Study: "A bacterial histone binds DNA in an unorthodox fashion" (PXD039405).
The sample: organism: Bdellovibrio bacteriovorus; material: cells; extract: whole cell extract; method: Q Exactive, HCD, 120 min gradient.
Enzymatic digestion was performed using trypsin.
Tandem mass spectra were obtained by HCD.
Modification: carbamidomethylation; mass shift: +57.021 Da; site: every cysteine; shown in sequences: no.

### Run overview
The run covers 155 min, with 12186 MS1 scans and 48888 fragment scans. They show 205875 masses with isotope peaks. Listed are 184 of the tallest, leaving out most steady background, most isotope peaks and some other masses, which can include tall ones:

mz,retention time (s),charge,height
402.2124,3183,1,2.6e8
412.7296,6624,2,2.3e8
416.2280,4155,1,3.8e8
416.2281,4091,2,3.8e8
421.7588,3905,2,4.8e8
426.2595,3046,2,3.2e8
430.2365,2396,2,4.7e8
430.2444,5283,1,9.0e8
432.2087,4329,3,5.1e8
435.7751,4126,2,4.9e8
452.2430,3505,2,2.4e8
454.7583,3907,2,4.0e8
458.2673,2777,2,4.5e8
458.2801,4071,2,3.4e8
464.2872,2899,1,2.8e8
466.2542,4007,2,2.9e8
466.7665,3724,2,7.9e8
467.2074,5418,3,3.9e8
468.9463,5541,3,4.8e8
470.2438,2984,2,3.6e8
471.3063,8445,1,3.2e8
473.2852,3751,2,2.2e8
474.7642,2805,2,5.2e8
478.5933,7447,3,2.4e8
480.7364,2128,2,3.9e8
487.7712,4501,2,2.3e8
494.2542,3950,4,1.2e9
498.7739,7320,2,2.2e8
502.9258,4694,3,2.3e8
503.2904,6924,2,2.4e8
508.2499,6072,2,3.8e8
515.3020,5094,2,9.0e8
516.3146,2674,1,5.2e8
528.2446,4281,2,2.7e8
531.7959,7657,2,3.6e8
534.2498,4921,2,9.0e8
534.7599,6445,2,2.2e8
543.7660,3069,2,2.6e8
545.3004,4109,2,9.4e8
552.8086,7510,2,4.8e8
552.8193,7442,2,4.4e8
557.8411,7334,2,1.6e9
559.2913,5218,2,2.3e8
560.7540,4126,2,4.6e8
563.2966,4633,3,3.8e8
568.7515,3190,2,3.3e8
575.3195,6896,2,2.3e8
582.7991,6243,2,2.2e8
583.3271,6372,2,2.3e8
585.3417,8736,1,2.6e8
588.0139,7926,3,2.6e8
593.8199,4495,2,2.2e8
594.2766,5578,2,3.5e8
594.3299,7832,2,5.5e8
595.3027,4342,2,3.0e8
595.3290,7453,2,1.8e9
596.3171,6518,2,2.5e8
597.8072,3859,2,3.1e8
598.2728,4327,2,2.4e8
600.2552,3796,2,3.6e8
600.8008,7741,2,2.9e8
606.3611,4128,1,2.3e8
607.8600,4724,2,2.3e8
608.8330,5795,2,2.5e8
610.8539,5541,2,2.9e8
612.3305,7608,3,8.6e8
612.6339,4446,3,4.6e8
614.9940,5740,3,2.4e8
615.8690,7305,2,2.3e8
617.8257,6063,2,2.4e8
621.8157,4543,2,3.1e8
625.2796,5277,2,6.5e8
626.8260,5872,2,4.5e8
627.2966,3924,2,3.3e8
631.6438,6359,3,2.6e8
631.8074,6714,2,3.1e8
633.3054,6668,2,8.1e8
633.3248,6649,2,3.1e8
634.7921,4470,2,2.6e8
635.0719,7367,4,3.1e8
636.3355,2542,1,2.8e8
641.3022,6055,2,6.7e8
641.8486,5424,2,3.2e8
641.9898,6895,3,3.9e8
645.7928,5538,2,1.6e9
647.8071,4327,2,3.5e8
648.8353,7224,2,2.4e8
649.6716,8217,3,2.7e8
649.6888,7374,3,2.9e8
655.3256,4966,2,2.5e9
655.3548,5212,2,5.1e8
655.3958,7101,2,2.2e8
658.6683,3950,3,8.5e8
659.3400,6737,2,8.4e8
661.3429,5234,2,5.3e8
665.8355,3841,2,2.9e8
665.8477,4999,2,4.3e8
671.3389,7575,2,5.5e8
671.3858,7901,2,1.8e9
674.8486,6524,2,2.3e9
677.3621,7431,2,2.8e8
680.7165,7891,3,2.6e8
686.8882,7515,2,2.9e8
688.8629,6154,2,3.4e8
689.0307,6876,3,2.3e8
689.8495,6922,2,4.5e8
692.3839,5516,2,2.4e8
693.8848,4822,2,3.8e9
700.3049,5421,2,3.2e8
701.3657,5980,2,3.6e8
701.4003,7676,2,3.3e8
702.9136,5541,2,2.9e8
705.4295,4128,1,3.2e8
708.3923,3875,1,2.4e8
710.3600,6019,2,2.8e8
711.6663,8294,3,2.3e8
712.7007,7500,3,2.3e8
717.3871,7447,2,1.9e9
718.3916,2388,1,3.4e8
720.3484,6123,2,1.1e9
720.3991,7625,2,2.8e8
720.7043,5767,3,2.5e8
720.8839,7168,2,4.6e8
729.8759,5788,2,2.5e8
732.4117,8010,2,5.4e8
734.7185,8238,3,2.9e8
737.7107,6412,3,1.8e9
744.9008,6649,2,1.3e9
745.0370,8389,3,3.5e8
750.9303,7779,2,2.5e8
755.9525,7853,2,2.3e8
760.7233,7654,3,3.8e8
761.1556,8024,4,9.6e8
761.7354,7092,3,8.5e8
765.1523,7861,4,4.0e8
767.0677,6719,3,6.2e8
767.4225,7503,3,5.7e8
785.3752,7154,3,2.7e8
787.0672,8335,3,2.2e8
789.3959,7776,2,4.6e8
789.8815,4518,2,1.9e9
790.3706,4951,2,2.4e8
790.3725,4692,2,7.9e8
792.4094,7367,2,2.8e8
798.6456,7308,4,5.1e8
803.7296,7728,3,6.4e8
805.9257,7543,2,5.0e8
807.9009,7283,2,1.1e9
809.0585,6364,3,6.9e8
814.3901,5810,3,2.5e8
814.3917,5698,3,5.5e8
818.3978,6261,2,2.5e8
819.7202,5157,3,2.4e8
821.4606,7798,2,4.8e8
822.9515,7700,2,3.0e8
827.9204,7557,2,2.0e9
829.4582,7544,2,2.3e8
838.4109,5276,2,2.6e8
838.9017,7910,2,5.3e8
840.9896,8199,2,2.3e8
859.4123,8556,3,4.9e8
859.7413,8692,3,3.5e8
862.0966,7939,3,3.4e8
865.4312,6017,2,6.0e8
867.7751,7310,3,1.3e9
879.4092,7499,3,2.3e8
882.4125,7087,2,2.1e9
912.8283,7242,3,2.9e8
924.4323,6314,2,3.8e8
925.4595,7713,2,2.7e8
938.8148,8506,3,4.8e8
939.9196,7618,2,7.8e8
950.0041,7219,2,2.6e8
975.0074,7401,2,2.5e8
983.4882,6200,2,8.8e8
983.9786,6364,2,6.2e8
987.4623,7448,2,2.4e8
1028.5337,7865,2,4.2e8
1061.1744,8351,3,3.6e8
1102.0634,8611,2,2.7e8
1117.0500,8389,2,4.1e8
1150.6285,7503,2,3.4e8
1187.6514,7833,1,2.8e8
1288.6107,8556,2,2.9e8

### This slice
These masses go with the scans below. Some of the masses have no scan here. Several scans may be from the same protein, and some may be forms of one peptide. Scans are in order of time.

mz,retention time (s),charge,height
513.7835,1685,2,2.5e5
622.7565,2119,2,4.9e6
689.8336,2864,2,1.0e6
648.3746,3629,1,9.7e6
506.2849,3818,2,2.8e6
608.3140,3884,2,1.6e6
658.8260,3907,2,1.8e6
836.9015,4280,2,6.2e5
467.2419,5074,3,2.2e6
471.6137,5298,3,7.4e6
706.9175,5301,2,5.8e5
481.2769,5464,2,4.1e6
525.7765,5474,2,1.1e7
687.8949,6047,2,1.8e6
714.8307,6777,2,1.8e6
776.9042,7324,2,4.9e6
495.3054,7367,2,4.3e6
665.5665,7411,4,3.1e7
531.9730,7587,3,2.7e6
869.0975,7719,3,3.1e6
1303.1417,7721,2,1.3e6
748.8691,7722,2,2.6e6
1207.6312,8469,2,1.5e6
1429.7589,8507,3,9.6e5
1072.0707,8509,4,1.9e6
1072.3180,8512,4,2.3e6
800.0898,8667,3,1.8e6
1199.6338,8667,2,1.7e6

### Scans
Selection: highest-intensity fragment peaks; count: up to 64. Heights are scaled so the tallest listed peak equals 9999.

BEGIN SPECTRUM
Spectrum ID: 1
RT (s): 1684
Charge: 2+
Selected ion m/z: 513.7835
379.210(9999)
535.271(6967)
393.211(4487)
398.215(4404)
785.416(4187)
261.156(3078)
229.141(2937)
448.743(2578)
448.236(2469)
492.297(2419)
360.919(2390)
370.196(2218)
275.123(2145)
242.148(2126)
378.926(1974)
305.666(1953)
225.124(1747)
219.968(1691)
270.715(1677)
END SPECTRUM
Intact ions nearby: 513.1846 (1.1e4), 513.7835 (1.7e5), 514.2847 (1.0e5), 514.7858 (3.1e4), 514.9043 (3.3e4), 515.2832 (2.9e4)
Matches:
  IQHLHHNK: firm, 99%
From: Methyltransferase (Bd0643, Q6MQ42)
Fragment annotation: 379.210 b3; 535.271 y4; 393.211 y6++; 398.215 y3; 785.416 y6; 261.156 y2; 492.297 b4; 275.123 int(HH); 242.148 b2; 225.124 b2-NH3

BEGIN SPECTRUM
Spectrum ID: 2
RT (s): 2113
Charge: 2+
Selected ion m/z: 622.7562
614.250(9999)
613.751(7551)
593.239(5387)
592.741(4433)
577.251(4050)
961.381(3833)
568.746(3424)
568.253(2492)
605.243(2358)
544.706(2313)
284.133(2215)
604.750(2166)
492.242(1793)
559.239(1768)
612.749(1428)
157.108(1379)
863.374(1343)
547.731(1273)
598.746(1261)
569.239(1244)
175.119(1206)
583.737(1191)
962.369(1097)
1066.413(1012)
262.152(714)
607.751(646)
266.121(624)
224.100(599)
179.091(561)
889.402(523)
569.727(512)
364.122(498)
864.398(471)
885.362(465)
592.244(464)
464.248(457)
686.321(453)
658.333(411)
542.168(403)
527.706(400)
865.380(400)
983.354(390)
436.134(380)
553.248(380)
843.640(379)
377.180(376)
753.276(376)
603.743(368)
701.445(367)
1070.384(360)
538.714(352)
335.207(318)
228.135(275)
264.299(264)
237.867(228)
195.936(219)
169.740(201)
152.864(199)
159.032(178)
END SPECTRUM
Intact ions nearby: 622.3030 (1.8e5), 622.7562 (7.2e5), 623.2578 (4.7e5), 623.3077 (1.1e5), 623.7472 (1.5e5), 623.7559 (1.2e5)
Matches: no reliable match

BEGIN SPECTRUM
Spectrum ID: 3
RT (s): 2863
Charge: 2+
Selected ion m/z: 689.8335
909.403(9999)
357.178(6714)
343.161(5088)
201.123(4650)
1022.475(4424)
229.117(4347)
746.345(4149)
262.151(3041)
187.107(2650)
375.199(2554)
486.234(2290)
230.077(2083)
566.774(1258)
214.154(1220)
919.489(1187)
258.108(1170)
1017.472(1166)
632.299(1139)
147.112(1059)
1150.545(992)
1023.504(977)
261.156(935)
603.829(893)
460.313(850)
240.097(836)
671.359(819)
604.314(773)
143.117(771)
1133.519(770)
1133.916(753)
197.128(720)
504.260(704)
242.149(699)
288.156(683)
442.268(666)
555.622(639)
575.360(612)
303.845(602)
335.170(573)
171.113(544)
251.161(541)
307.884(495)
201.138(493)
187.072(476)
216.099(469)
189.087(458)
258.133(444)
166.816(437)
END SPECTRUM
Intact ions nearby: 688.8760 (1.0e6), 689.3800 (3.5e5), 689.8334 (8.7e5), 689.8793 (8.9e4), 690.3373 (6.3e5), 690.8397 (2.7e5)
Matches:
  VEQIYNEQNNK: firm, 99%
From: Flagellar hook-associated protein 1 (flgK, Q6MQD3)
Fragment annotation: 909.403 y7; 357.178 b3; 201.123 a2; 1022.475 y8; 229.117 b2; 746.345 y6; 375.199 y3; 486.234 y4-NH3; 566.774 y9-H2O++; 214.154 int(QI-CO); 258.108 int(EQ); 632.299 y5; 147.112 y1; 1150.545 y9; 261.156 y2; 240.097 int(EQ-H2O); 1133.519 y9-NH3; 242.149 int(QI)

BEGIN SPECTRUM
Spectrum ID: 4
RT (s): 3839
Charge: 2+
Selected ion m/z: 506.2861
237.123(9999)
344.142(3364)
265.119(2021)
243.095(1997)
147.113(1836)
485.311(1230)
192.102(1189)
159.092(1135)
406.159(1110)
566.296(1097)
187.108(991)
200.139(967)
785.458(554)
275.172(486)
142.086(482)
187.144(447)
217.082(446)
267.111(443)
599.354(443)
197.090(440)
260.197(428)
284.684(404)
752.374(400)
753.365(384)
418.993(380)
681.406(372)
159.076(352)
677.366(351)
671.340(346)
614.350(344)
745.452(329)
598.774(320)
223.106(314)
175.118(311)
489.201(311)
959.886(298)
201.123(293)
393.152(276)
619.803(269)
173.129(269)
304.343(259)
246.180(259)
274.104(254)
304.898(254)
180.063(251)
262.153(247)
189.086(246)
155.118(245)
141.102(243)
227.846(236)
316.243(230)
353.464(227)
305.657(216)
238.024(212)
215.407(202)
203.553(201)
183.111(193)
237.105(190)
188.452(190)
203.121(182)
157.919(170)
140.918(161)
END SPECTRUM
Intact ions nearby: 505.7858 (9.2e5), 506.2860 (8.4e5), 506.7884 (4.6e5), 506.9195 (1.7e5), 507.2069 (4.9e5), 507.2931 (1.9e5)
Matches:
  HEVTVWIK: good, 90%
From: Methyltransferase (Bd0643, Q6MQ42)
Fragment annotation: 147.113 y1; 159.092 immonium W; 566.296 b5; 267.111 b2; 260.197 y2; 752.374 b6; 745.452 y6

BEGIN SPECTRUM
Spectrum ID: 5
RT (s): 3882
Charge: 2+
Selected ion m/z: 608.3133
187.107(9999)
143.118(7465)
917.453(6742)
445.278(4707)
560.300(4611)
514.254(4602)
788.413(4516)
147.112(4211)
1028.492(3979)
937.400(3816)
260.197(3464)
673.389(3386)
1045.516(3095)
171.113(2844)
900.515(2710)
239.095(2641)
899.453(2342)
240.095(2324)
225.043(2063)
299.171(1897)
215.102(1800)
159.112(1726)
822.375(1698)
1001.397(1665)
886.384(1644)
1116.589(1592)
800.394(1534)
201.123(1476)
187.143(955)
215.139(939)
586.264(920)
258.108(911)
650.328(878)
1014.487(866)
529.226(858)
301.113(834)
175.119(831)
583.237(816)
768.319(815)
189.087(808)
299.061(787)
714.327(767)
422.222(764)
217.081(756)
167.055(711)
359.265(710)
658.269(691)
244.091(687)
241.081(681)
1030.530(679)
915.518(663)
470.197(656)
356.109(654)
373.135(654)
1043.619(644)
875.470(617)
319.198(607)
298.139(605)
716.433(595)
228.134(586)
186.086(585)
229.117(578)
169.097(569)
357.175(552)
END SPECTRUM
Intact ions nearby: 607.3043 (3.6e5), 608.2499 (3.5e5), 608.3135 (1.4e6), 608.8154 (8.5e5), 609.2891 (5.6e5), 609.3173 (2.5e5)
Matches:
  AVQEDLDGQIK: firm, 99%
From: Flagellar hook-associated protein 1 (flgK, Q6MQD3)
Fragment annotation: 143.118 a2; 917.453 y8; 445.278 y4; 560.300 y5; 514.254 y9-H2O++; 788.413 y7; 147.112 y1; 1028.492 y9-NH3; 260.197 y2; 673.389 y6; 1045.516 y9; 171.113 b2; 899.453 y8-H2O; 240.095 int(QE-H2O); 299.171 b3; 201.123 int(DL-CO); 258.108 int(QE); 301.113 int(DGQ); 373.135 int(QED); 228.134 int(VQ); 186.086 int(GQ); 229.117 int(DL); 357.175 int(VQE)

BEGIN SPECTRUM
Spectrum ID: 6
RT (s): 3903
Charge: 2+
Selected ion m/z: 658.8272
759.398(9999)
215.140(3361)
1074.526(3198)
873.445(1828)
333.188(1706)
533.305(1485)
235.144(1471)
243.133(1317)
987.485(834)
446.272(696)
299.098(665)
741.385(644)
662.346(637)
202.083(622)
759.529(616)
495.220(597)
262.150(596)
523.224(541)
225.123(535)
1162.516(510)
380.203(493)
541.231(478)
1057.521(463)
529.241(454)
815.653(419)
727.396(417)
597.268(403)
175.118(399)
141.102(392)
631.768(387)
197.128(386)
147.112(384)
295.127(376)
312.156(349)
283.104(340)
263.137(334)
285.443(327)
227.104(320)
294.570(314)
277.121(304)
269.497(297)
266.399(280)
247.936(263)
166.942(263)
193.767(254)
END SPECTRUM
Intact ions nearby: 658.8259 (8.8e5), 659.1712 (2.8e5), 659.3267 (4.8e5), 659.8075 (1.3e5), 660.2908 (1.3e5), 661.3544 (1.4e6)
Matches:
  ELSNNPESLASR: firm, 99%
From: Flagellar hook-associated protein 1 (flgK, Q6MQD3)
Fragment annotation: 759.398 y7; 215.140 a2; 1074.526 y10; 873.445 y8; 333.188 y3; 533.305 y5; 243.133 b2; 987.485 y9; 446.272 y4; 741.385 y7-H2O; 662.346 y6; 202.083 int(SN); 262.150 y2; 225.123 b2-H2O; 380.203 y7++; 175.118 y1; 312.156 b3-H2O; 227.104 int(PE)

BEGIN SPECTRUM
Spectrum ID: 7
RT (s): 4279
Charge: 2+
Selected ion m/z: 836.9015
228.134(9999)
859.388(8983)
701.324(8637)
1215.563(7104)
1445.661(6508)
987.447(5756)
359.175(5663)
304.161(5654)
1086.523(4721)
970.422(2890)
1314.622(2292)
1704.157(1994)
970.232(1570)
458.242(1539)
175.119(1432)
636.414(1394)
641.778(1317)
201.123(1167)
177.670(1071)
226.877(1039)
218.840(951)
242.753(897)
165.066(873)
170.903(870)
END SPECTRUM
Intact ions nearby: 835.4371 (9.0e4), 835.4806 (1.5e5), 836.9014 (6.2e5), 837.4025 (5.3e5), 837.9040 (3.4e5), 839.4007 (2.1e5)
Matches:
  VQMVEVQGTPANDER: firm, 99%
From: Flagellar hook-associated protein 1 (flgK, Q6MQD3)
Fragment annotation: 228.134 b2; 859.388 y8; 701.324 y6; 1215.563 y11; 1445.661 y13; 987.447 y9; 359.175 b3; 304.161 y2; 1086.523 y10; 970.422 y9-NH3; 1314.622 y12; 458.242 b4; 175.119 y1

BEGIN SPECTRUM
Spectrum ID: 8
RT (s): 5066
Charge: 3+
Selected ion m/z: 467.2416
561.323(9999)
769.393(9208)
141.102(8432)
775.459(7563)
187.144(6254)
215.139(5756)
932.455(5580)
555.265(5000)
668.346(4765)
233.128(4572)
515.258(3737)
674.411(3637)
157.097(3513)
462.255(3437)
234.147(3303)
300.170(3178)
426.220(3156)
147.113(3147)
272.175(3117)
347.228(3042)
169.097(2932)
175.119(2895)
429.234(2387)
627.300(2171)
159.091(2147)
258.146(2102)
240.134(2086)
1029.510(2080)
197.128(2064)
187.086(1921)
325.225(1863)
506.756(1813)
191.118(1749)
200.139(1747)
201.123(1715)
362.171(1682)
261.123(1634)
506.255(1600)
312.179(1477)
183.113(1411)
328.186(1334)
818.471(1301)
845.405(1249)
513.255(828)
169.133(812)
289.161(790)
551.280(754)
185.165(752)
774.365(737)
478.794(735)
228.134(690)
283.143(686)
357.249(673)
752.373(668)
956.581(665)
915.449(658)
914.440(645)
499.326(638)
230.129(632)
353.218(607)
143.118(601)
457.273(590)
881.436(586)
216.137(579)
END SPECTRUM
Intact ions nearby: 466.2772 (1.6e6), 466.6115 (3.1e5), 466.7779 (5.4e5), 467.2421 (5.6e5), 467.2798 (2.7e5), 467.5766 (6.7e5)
Matches:
  LWAPYTIENHR: firm, 99%
From: Methyltransferase (Bd0643, Q6MQ42)
Fragment annotation: 769.393 y6; 932.455 y7; 555.265 y4; 668.346 y5; 515.258 y8++; 300.170 b2; 426.220 y3; 272.175 a2; 175.119 y1; 159.091 immonium W; 1029.510 y8; 506.756 y8-H2O++ isotope; 362.171 int(PYT); 506.255 y8-H2O++; 312.179 y2; 752.373 y6-NH3; 915.449 y7-H2O isotope; 914.440 y7-H2O
Looks chimeric with: GVTLVDISK [z=2] - 147.113 y1; 157.097 b2; 234.147 y2; 258.146 b3; 347.228 y3; 462.255 y4; 561.323 y5; 674.411 y6; 775.459 y7

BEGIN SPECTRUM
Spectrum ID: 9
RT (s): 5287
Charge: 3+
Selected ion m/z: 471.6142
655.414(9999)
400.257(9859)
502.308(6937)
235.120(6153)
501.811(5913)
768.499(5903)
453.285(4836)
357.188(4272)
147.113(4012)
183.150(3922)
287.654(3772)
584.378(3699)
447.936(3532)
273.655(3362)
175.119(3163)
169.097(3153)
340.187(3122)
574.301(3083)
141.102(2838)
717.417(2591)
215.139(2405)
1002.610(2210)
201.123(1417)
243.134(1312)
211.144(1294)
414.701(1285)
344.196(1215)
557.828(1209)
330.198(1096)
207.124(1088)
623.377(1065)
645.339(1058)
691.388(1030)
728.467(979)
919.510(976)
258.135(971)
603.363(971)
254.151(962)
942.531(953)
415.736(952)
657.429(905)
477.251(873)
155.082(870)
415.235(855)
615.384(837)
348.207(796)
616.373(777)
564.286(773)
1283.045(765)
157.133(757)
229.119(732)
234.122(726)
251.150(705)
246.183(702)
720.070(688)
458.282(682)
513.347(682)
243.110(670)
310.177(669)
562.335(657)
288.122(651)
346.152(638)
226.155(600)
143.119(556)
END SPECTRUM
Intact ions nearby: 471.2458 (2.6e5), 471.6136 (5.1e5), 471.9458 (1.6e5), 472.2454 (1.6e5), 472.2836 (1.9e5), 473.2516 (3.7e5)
Matches:
  APLEPHIAALPGVK: firm, 99%
From: Methyltransferase (Bd0643, Q6MQ42)
Fragment annotation: 655.414 y7; 400.257 y4; 502.308 y10++ isotope; 235.120 int(PH); 501.811 y10++; 768.499 y8; 453.285 y9++; 147.113 y1; 183.150 int(PL-CO); 584.378 y6; 447.936 y13+++; 169.097 b2; 340.187 int(PLE); 574.301 int(PLEPH); 141.102 a2; 215.139 int(LE-CO); 1002.610 y10; 243.134 int(LE); 211.144 int(PL); 207.124 int(PH-CO); 645.339 b6; 603.363 int(PHIAAL); 254.151 int(PGV); 155.082 int(PG); 415.235 b8++; 251.150 int(HI); 246.183 y2; 513.347 y5

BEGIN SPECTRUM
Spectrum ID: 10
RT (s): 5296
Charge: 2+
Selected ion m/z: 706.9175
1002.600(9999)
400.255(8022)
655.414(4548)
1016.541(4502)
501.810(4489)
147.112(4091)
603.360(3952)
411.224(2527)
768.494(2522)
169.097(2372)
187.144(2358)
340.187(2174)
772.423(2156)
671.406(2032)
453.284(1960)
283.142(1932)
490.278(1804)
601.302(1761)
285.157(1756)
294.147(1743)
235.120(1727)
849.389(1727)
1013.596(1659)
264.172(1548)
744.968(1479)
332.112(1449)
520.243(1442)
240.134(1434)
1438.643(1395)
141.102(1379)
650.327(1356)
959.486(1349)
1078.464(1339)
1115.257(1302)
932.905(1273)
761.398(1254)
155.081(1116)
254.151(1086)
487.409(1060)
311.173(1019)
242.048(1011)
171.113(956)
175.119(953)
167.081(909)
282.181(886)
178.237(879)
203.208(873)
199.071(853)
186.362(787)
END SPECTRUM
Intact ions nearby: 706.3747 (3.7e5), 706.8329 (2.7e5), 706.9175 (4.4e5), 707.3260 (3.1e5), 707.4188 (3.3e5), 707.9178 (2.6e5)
Same neutral mass as scan 9, at another charge and at about the same time. Recurring here: that scan's b2, y1, y4, y7, y8, y9++, y10 and y10++.
Matches:
  APLEPHIAALPGVK: firm, 99%
From: Methyltransferase (Bd0643, Q6MQ42)
Fragment annotation: 1002.600 y10; 400.255 y4; 655.414 y7; 501.810 y10++; 147.112 y1; 603.360 int(PHIAAL); 411.224 b4; 768.494 y8; 169.097 b2; 340.187 int(PLE); 671.406 y13++; 453.284 y9++; 490.278 int(PHIAA); 235.120 int(PH); 1013.596 b10; 264.172 b3-H2O; 141.102 a2; 155.081 int(PG); 254.151 int(PGV); 282.181 b3

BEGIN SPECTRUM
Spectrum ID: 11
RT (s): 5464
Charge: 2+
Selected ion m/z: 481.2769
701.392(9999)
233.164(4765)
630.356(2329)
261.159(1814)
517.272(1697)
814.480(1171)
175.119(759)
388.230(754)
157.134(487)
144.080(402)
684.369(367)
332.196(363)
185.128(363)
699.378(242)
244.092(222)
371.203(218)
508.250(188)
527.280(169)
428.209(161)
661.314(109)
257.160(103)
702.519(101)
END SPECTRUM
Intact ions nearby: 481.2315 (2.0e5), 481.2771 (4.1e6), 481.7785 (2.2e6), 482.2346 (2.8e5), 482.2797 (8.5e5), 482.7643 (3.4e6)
Matches:
  FLALENVR: firm, 99%
From: Methyltransferase (Bd0643, Q6MQ42)
Fragment annotation: 701.392 y6; 233.164 a2; 630.356 y5; 261.159 b2; 517.272 y4; 814.480 y7; 175.119 y1; 388.230 y3; 157.134 int(LA-CO); 684.369 y6-NH3; 332.196 b3; 185.128 int(LA); 244.092 int(EN); 371.203 y3-NH3; 257.160 y2-NH3

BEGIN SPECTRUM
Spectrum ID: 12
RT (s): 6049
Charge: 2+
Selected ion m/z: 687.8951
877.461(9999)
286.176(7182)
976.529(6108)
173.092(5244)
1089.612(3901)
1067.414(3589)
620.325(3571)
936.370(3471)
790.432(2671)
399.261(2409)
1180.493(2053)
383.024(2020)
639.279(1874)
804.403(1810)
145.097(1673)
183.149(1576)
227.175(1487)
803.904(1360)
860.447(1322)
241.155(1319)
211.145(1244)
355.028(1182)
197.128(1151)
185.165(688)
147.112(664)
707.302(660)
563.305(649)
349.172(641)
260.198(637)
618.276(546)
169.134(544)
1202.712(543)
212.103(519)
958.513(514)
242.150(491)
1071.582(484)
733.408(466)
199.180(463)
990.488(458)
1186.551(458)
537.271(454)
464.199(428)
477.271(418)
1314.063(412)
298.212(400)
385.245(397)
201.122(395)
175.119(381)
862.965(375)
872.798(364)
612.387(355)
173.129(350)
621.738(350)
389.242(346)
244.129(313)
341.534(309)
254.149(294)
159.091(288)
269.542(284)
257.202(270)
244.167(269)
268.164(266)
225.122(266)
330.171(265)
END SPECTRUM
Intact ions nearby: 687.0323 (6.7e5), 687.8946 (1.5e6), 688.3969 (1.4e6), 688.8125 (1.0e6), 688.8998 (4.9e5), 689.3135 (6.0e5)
Matches:
  TAILVSGIGSSELK: firm, 99%
From: Flagellar hook-associated protein 1 (flgK, Q6MQD3)
Fragment annotation: 877.461 y9; 286.176 b3; 976.529 y10; 173.092 b2; 1089.612 y11; 620.325 y6; 790.432 y8; 399.261 b4; 145.097 a2; 227.175 int(IL); 860.447 y9-NH3; 147.112 y1; 563.305 y5; 260.198 y2; 1202.712 y12; 958.513 y10-H2O; 733.408 y7; 199.180 int(IL-CO); 298.212 int(AIL); 389.242 y3; 244.129 int(VSG); 268.164 b3-H2O

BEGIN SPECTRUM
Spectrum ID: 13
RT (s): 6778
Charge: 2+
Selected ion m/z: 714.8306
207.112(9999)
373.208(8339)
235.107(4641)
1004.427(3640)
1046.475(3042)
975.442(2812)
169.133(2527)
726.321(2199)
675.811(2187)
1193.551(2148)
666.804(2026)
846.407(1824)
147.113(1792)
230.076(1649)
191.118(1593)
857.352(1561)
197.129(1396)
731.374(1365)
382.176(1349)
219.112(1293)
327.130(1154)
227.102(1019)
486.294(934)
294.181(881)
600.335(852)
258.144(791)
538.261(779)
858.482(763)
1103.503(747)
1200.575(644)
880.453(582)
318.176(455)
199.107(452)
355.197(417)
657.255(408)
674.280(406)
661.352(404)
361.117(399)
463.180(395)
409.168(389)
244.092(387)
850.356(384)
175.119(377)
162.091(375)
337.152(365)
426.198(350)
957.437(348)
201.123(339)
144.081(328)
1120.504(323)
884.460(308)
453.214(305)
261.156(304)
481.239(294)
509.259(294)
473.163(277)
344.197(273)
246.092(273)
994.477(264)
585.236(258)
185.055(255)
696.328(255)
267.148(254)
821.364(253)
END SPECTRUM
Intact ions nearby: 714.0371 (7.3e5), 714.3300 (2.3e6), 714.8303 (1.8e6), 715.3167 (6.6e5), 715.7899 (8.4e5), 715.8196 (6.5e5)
Matches:
  SFFAEDMNLPEK with an M+1 precursor: firm, 99%
From: Putative phosphoglycerol transferase (Bd1676, Q6MMF7)
Fragment annotation: 207.112 a2; 373.208 y3; 235.107 b2; 1046.475 y9; 975.442 y8; 1193.551 y10; 846.407 y7; 147.113 y1; 191.118 int(FA-CO); 731.374 y6; 382.176 b3; 219.112 int(FA); 227.102 int(PE); 486.294 y4; 600.335 y5; 258.144 y2-H2O; 199.107 int(PE-CO); 355.197 y3-H2O; 361.117 int(DMN); 463.180 int(FAED); 957.437 y8-H2O; 453.214 b4; 246.092 int(MN)

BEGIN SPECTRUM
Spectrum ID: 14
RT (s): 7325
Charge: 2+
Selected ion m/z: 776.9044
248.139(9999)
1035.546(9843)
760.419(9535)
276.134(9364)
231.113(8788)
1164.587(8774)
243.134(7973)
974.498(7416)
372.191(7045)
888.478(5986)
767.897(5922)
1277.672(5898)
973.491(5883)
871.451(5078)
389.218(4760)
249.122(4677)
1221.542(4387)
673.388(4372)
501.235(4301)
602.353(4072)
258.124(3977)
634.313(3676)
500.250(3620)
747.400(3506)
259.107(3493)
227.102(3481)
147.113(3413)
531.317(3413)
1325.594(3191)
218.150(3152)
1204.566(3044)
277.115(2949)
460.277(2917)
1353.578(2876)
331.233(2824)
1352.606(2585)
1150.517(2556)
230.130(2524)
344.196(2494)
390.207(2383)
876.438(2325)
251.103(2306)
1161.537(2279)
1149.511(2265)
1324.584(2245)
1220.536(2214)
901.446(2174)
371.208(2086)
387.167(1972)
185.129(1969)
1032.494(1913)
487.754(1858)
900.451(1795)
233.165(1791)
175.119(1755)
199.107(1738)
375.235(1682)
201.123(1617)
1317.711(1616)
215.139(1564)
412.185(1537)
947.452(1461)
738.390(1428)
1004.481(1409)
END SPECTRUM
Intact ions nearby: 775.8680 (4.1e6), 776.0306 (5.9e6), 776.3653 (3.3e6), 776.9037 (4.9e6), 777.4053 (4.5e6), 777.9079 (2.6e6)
Matches:
  QFLEFQSAAAELAK: firm, 99%
From: Putative phosphoglycerol transferase (Bd1676, Q6MMF7)
Fragment annotation: 248.139 a2; 1035.546 y10; 760.419 y8; 276.134 b2; 1164.587 y11; 243.134 int(LE); 372.191 b3-NH3; 888.478 y9; 767.897 parent-H2O++; 1277.672 y12; 871.451 y9-NH3; 389.218 b3; 673.388 y7; 501.235 b4-NH3; 602.353 y6; 258.124 b2-H2O; 500.250 b4-H2O; 259.107 b2-NH3; 147.113 y1; 531.317 y5; 218.150 y2; 1204.566 b11-H2O; 460.277 y4; 331.233 y3; 371.208 b3-H2O; 185.129 int(LA); 201.123 y2-NH3; 215.139 int(LE-CO); 1004.481 b9-H2O
Looks chimeric with: DYLELRDDEAMPEISGDISR [z=3] - 175.119 y1; 375.235 y3; 634.313 y6; 747.400 y7; 876.438 y8; 973.491 y9; 1149.511 b9; 1220.536 b10

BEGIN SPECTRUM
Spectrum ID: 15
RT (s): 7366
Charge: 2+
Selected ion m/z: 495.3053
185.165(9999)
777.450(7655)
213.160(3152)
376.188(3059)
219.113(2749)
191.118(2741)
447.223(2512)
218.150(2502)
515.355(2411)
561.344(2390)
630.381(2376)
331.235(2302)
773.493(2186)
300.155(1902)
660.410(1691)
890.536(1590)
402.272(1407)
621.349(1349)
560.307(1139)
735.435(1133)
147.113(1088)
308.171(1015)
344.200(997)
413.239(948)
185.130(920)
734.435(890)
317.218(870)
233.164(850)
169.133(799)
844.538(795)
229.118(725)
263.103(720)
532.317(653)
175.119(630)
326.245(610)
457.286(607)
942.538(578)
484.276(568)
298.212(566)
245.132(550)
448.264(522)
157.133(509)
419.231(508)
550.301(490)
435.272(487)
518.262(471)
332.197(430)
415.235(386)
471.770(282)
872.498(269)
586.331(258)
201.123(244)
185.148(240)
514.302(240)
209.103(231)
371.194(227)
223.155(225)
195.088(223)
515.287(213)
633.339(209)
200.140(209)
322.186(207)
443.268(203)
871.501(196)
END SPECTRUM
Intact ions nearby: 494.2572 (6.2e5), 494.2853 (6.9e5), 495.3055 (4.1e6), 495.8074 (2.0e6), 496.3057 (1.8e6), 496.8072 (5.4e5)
Matches:
  VLFDLALAK: firm, 99%
From: Putative phosphoglycerol transferase (Bd1676, Q6MMF7)
Fragment annotation: 185.165 a2; 777.450 y7; 213.160 b2; 376.188 int(LFD); 447.223 int(FDLA); 218.150 y2; 515.355 y5; 630.381 y6; 331.235 y3; 300.155 int(DLA); 890.536 y8; 402.272 y4; 147.113 y1; 413.239 int(DLAL); 185.130 int(LA); 229.118 int(DL); 263.103 int(FD); 298.212 int(LAL); 157.133 int(LA-CO); 201.123 y2-NH3; 200.140 y2-H2O
Looks chimeric with: LGHIELATPVAHIWFLR [z=4] - 175.119 y1; 308.171 b3; 435.272 y3; 550.301 b5; 621.349 y4; 734.435 y5; 942.538 y7

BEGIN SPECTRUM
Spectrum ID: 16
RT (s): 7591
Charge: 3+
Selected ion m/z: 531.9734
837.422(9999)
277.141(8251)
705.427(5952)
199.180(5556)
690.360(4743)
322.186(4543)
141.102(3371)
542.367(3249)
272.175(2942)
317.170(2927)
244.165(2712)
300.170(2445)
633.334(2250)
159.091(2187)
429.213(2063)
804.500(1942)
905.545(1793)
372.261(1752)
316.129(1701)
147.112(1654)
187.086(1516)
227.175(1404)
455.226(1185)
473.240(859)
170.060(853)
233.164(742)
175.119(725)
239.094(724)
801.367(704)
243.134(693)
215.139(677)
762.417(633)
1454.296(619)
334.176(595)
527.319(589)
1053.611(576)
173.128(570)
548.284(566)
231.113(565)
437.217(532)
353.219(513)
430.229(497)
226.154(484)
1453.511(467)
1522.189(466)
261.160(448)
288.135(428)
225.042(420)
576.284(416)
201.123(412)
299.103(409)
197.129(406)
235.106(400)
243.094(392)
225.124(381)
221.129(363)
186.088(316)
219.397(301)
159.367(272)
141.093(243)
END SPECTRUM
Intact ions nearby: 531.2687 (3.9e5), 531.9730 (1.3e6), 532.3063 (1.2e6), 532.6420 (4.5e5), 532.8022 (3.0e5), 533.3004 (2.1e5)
Matches:
  LWELFTVYGIKPK: firm, 98%
From: Methyltransferase (Bd0643, Q6MQ42)
Fragment annotation: 705.427 y6; 542.367 y5; 272.175 a2; 244.165 y2; 300.170 b2; 159.091 immonium W; 429.213 b3; 804.500 y7; 905.545 y8; 372.261 y3; 147.112 y1; 334.176 int(YGI); 353.219 y6++; 226.154 y2-H2O; 576.284 int(WELF)
Looks chimeric with: LLFGPVDFR [z=2] - 175.119 y1; 227.175 b2; 322.186 y2; 437.217 y3; 633.334 y5; 690.360 y6; 837.422 y7

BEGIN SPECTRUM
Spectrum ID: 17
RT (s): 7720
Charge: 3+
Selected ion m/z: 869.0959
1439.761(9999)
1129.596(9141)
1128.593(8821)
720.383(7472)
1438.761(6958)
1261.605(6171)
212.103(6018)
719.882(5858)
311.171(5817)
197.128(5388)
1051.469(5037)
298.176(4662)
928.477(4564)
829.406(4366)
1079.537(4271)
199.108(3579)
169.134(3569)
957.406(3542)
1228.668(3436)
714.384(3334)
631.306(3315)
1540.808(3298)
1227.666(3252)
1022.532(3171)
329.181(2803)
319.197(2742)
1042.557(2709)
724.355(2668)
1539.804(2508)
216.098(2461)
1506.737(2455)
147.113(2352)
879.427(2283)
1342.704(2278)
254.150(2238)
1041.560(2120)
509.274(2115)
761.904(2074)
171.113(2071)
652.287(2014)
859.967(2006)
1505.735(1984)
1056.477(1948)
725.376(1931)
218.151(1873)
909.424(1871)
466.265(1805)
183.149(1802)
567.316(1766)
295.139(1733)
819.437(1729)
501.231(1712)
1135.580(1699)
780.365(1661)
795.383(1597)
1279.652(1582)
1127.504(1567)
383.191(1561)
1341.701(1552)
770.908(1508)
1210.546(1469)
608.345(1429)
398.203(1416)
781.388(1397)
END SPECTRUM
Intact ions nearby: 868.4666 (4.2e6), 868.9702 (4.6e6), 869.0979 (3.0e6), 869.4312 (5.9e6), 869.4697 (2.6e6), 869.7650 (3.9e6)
Matches:
  NTLLASPTTNSPFPLGDVQFNEDK: good, 90%
From: Methyltransferase (Bd0643, Q6MQ42)
Fragment annotation: 1261.605 y11; 311.171 b3-H2O; 1051.469 y9; 631.306 y11++; 329.181 b3; 216.098 b2; 1506.737 y13 isotope; 147.113 y1; 879.427 y7; 652.287 y5; 1505.735 y13
Looks chimeric with: VPTPNVSLVDFTFTAK [z=2] - 197.128 b2; 218.151 y2; 298.176 b3; 319.197 y3; 466.265 y4; 509.274 b5; 567.316 y5; 714.384 y6; 829.406 y7; 928.477 y8; 1041.560 y9; 1128.593 y10; 1227.666 y11; 1341.701 y12; 1438.761 y13; 1539.804 y14

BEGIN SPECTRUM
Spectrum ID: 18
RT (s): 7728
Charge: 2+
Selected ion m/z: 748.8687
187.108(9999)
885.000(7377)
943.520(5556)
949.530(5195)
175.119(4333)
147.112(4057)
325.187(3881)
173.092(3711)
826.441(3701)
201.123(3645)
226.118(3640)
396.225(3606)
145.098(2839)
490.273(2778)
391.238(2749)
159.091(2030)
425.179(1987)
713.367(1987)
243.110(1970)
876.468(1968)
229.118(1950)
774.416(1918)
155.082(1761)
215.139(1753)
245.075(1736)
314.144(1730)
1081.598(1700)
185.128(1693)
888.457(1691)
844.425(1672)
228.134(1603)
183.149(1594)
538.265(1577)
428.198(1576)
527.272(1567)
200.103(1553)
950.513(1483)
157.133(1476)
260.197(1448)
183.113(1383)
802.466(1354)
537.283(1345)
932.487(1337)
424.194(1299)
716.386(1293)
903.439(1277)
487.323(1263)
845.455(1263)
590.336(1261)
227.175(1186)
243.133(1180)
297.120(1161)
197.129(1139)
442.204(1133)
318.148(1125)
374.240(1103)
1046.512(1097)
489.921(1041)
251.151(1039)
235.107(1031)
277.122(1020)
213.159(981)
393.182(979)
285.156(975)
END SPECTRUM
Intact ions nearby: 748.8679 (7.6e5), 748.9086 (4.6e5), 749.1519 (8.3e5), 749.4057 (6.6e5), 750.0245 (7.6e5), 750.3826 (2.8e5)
Matches:
  TADEMFDTVLNLK: firm, 99%
From: Flagellar hook-associated protein 1 (flgK, Q6MQD3)
Fragment annotation: 949.530 y8; 147.112 y1; 173.092 b2; 145.098 a2; 155.082 b2-H2O; 260.197 y2; 802.466 y7; 487.323 y4; 374.240 y3

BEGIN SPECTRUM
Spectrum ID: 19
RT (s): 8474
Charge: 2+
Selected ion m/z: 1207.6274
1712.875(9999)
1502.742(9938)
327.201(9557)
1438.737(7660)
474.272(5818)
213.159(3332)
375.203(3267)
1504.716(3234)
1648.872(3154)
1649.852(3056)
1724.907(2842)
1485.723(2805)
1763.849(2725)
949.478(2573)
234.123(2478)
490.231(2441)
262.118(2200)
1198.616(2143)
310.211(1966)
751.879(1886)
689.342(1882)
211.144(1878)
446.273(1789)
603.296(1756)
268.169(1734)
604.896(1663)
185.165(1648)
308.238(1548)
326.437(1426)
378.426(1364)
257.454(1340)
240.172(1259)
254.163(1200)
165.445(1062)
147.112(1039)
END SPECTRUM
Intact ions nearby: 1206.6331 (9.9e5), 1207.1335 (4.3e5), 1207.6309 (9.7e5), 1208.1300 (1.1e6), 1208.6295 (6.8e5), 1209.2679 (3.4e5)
Matches:
  VINFLDPLPDNNLGAWM(+15.99)LLDK: good, 90%
From: Methyltransferase (Bd0643, Q6MQ42)
Fragment annotation: 1712.875 y15; 1502.742 y13; 327.201 b3; 1438.737 y13-CH4SO; 474.272 b4; 213.159 b2; 375.203 int(INF); 1648.872 y15-CH4SO; 1485.723 y13-NH3; 949.478 y8; 234.123 int(NF-CO); 490.231 int(NFLD); 262.118 int(NF); 1198.616 parent-H2O++; 751.879 y13++; 211.144 int(PL); 446.273 a4; 185.165 a2; 147.112 y1

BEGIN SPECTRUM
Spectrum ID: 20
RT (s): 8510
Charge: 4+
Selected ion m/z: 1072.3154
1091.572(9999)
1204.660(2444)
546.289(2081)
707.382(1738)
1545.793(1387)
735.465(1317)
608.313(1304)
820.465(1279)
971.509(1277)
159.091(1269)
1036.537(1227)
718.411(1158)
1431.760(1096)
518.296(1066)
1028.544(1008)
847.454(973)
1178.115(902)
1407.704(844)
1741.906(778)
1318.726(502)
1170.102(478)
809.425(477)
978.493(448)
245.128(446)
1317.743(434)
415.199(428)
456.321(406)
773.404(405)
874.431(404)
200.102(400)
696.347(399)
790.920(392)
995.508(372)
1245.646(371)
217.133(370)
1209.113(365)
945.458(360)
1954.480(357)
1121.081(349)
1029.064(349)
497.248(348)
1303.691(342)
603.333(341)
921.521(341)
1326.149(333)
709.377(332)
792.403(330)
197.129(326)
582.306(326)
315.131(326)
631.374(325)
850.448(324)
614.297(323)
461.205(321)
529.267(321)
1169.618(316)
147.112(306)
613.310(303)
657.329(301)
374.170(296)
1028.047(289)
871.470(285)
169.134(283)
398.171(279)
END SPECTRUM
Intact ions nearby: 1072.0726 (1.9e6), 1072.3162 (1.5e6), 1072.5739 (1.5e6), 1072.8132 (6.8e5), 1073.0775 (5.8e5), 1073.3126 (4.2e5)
Matches:
  SVHGNLVLTDGPLQNPVWAQNIWLDAEIIPFESITQAAK with an M+1 precursor: good, 85%
  another sequence or form: speculative, 15%
From: Methyltransferase (Bd0643, Q6MQ42) (or a close relative)
Fragment annotation: 1091.572 y10; 1204.660 y11; 546.289 y10++; 707.382 b7; 1545.793 b15; 608.313 b6; 820.465 b8; 159.091 immonium W; 1036.537 b10; 718.411 y7; 1431.760 b14; 518.296 y5; 847.454 y8; 1741.906 b17; 245.128 int(PF); 1317.743 y12; 415.199 int(WLD); 773.404 b15++; 200.102 int(AQ); 696.347 int(PVWAQN); 217.133 int(PF-CO); 1121.081 b21++; 497.248 int(NPVW); 1303.691 b13; 921.521 b9; 197.129 int(PV); 582.306 int(PVWAQ); 631.374 y6; 461.205 int(PFES); 147.112 y1; 374.170 int(PFE); 871.470 b17++; 169.134 int(PV-CO)

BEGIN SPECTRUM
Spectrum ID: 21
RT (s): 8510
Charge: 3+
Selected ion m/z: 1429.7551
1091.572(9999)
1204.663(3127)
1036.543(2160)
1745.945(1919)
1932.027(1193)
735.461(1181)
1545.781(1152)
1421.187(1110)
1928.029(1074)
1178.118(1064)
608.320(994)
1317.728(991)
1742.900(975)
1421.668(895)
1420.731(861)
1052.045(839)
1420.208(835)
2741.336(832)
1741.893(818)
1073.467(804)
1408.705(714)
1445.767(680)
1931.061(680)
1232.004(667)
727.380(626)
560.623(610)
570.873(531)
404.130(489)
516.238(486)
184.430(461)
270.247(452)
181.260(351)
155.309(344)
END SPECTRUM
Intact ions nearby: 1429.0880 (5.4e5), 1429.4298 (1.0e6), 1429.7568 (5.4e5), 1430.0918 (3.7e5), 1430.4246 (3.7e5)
Matches:
  SVHGNLVLTDGPLQNPVWAQNIWLDAQIIPFESITQAAK with an M+3 precursor: tentative, 45%
  SVHGNLVLTDGPLQNPVWAQNIWLDAQ(+0.98)IIPFESITQAAK with an M+2 precursor: speculative, 20%
  SVHGNLVLTDGPLQNPVWAQN(+0.98)IWLDAQIIPFESITQAAK with an M+2 precursor: speculative, 10%
  SVHGNLVLTDGPLQN(+0.98)PVWAQNIWLDAQIIPFESITQAAK with an M+2 precursor: speculative, 5%
  another sequence or form: speculative, 20%
The extra dalton could be deamidation or an isotope peak.
From: Methyltransferase (Bd0643, Q6MQ42)
Fragment annotation (top candidate): 1091.572 y10; 1204.663 y11; 1036.543 b10; 1545.781 b15; 1928.029 b18; 608.320 b6; 1317.728 y12; 1742.900 b17 isotope; 1420.208 b26++; 1741.893 b17; 1931.061 y17

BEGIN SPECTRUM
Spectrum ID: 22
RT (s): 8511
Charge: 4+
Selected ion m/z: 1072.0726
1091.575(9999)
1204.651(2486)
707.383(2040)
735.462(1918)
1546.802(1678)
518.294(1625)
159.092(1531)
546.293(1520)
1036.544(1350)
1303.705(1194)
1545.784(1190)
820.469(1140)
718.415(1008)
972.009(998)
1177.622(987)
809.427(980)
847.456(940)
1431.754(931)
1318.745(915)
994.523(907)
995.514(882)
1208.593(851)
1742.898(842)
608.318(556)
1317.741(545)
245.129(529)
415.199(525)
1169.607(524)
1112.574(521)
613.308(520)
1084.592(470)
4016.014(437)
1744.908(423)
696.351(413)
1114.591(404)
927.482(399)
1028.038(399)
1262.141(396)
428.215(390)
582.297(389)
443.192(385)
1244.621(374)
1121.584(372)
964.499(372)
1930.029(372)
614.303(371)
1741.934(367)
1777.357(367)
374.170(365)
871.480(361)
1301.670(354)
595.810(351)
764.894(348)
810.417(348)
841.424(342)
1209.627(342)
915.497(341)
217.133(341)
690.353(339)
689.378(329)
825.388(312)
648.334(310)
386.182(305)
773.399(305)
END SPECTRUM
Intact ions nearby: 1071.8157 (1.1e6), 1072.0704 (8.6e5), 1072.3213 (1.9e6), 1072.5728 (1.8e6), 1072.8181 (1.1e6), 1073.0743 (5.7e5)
Matches:
  SVHGNLVLTDGPLQNPVWAQNIWLDAEIIPFESITQAAK: good, 90%
From: Methyltransferase (Bd0643, Q6MQ42) (or a close relative)
Fragment annotation: 1091.575 y10; 1204.651 y11; 707.383 b7; 518.294 y5; 159.092 immonium W; 546.293 y10++; 1036.544 b10; 1303.705 b13; 1545.784 b15; 820.469 b8; 718.415 y7; 1177.622 b22++; 847.456 y8; 1431.754 b14; 994.523 y9; 608.318 b6; 1317.741 y12; 245.129 int(PF); 415.199 int(WLD); 1112.574 b21-NH3++; 696.351 int(PVWAQN); 1262.141 b23-NH3++; 964.499 b18++; 1741.934 b17; 374.170 int(PFE); 871.480 b17++; 595.810 b12++; 764.894 b15-NH3++; 217.133 int(PF-CO); 690.353 b7-NH3; 689.378 b7-H2O; 386.182 int(WAQ); 773.399 b15++

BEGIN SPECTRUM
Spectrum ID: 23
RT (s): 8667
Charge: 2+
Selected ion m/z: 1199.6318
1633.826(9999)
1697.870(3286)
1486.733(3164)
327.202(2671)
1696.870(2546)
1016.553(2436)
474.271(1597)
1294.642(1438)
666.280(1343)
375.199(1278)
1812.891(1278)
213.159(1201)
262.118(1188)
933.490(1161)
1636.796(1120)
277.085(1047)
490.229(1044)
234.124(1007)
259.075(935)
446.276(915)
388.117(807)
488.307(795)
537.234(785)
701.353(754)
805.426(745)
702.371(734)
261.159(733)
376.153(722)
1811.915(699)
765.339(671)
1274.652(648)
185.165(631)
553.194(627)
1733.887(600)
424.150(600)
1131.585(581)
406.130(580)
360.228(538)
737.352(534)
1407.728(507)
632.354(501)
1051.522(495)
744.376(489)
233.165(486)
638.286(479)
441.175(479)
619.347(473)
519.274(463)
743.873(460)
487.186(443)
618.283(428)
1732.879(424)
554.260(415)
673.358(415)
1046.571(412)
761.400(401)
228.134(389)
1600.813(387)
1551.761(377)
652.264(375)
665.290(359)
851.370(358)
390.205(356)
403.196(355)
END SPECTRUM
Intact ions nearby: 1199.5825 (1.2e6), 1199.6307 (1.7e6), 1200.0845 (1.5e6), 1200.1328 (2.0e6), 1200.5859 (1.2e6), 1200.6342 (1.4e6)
Relative to scan 19, this peptide measures about 15.99 Da lighter. Shared peaks include that scan's b2, b3 and b4. Shifted by that mass, divided by the ion's charge: scan 19's y8 to 933.490, y13 to 1486.733, y13++ to 743.873, y15 to 1696.870.
Matches:
  VINFLDPLPDNNLGAWMLLDK: firm, 99%
From: Methyltransferase (Bd0643, Q6MQ42)
Fragment annotation: 1697.870 y15 isotope; 1486.733 y13; 327.202 b3; 1696.870 y15; 474.271 b4; 375.199 int(INF); 213.159 b2; 933.490 y8; 490.229 int(NFLD); 446.276 a4; 488.307 y4; 805.426 y6; 1274.652 y11; 185.165 a2; 744.376 y13++ isotope; 441.175 int(PDNN); 619.347 y5; 743.873 y13++; 554.260 int(PDNNL); 1046.571 y9

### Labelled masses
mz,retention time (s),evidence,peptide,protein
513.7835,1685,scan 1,IQHLHHNK,Methyltransferase (Q6MQ42)
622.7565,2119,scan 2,unknown,-
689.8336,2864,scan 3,VEQIYNEQNNK,flgK
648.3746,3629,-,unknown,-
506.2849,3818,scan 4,HEVTVWIK,Methyltransferase (Q6MQ42)
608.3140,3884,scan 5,AVQEDLDGQIK,flgK
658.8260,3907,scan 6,ELSNNPESLASR,flgK
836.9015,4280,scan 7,VQMVEVQGTPANDER,flgK
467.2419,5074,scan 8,LWAPYTIENHR,Methyltransferase (Q6MQ42)
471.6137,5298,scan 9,APLEPHIAALPGVK,Methyltransferase (Q6MQ42)
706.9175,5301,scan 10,APLEPHIAALPGVK,Methyltransferase (Q6MQ42)
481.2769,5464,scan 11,FLALENVR,Methyltransferase (Q6MQ42)
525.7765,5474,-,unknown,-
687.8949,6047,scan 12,TAILVSGIGSSELK,flgK
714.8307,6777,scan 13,SFFAEDMNLPEK with an M+1 precursor,Putative phosphoglycerol transferase (Q6MMF7)
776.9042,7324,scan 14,QFLEFQSAAAELAK,Putative phosphoglycerol transferase (Q6MMF7)
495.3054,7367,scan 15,VLFDLALAK,Putative phosphoglycerol transferase (Q6MMF7)
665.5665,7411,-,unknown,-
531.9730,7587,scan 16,LWELFTVYGIKPK,Methyltransferase (Q6MQ42)
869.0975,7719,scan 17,NTLLASPTTNSPFPLGDVQFNEDK,Methyltransferase (Q6MQ42)
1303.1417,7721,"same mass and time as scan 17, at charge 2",NTLLASPTTNSPFPLGDVQFNEDK,Methyltransferase (Q6MQ42)
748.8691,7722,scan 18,TADEMFDTVLNLK,flgK
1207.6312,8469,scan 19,VINFLDPLPDNNLGAWM(+15.99)LLDK,Methyltransferase (Q6MQ42)
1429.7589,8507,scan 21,SVHGNLVLTDGPLQNPVWAQNIWLDAQIIPFESITQAAK with an M+3 precursor (uncertain),Methyltransferase (Q6MQ42)
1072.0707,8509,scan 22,SVHGNLVLTDGPLQNPVWAQNIWLDAEIIPFESITQAAK,Methyltransferase (Q6MQ42) (or a close relative)
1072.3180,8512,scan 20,SVHGNLVLTDGPLQNPVWAQNIWLDAEIIPFESITQAAK with an M+1 precursor,Methyltransferase (Q6MQ42) (or a close relative)
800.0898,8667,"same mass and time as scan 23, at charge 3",VINFLDPLPDNNLGAWMLLDK,Methyltransferase (Q6MQ42)
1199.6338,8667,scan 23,VINFLDPLPDNNLGAWMLLDK,Methyltransferase (Q6MQ42)

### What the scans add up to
- Scans 1, 4, 8, 9, 10, 11, 16, 17, 19, 20, 21, 22 and 23: 10 peptides of Methyltransferase (Bd0643, Q6MQ42). These scans cover residues 23-61, 69-79, 95-139, 150-162, 194-207 and 272-295 of its 300 residues. 1 of the peptides could also come from a close relative.
- Scans 3, 5, 6, 7, 12 and 18: 6 peptides of Flagellar hook-associated protein 1 (flgK, Q6MQD3). These scans cover residues 98-108, 123-134, 157-167, 187-201, 234-247 and 455-467 of its 469 residues.
- Scans 13, 14 and 15: 3 peptides of Putative phosphoglycerol transferase (Bd1676, Q6MMF7). These scans cover residues 331-342, 350-358 and 404-417 of its 556 residues.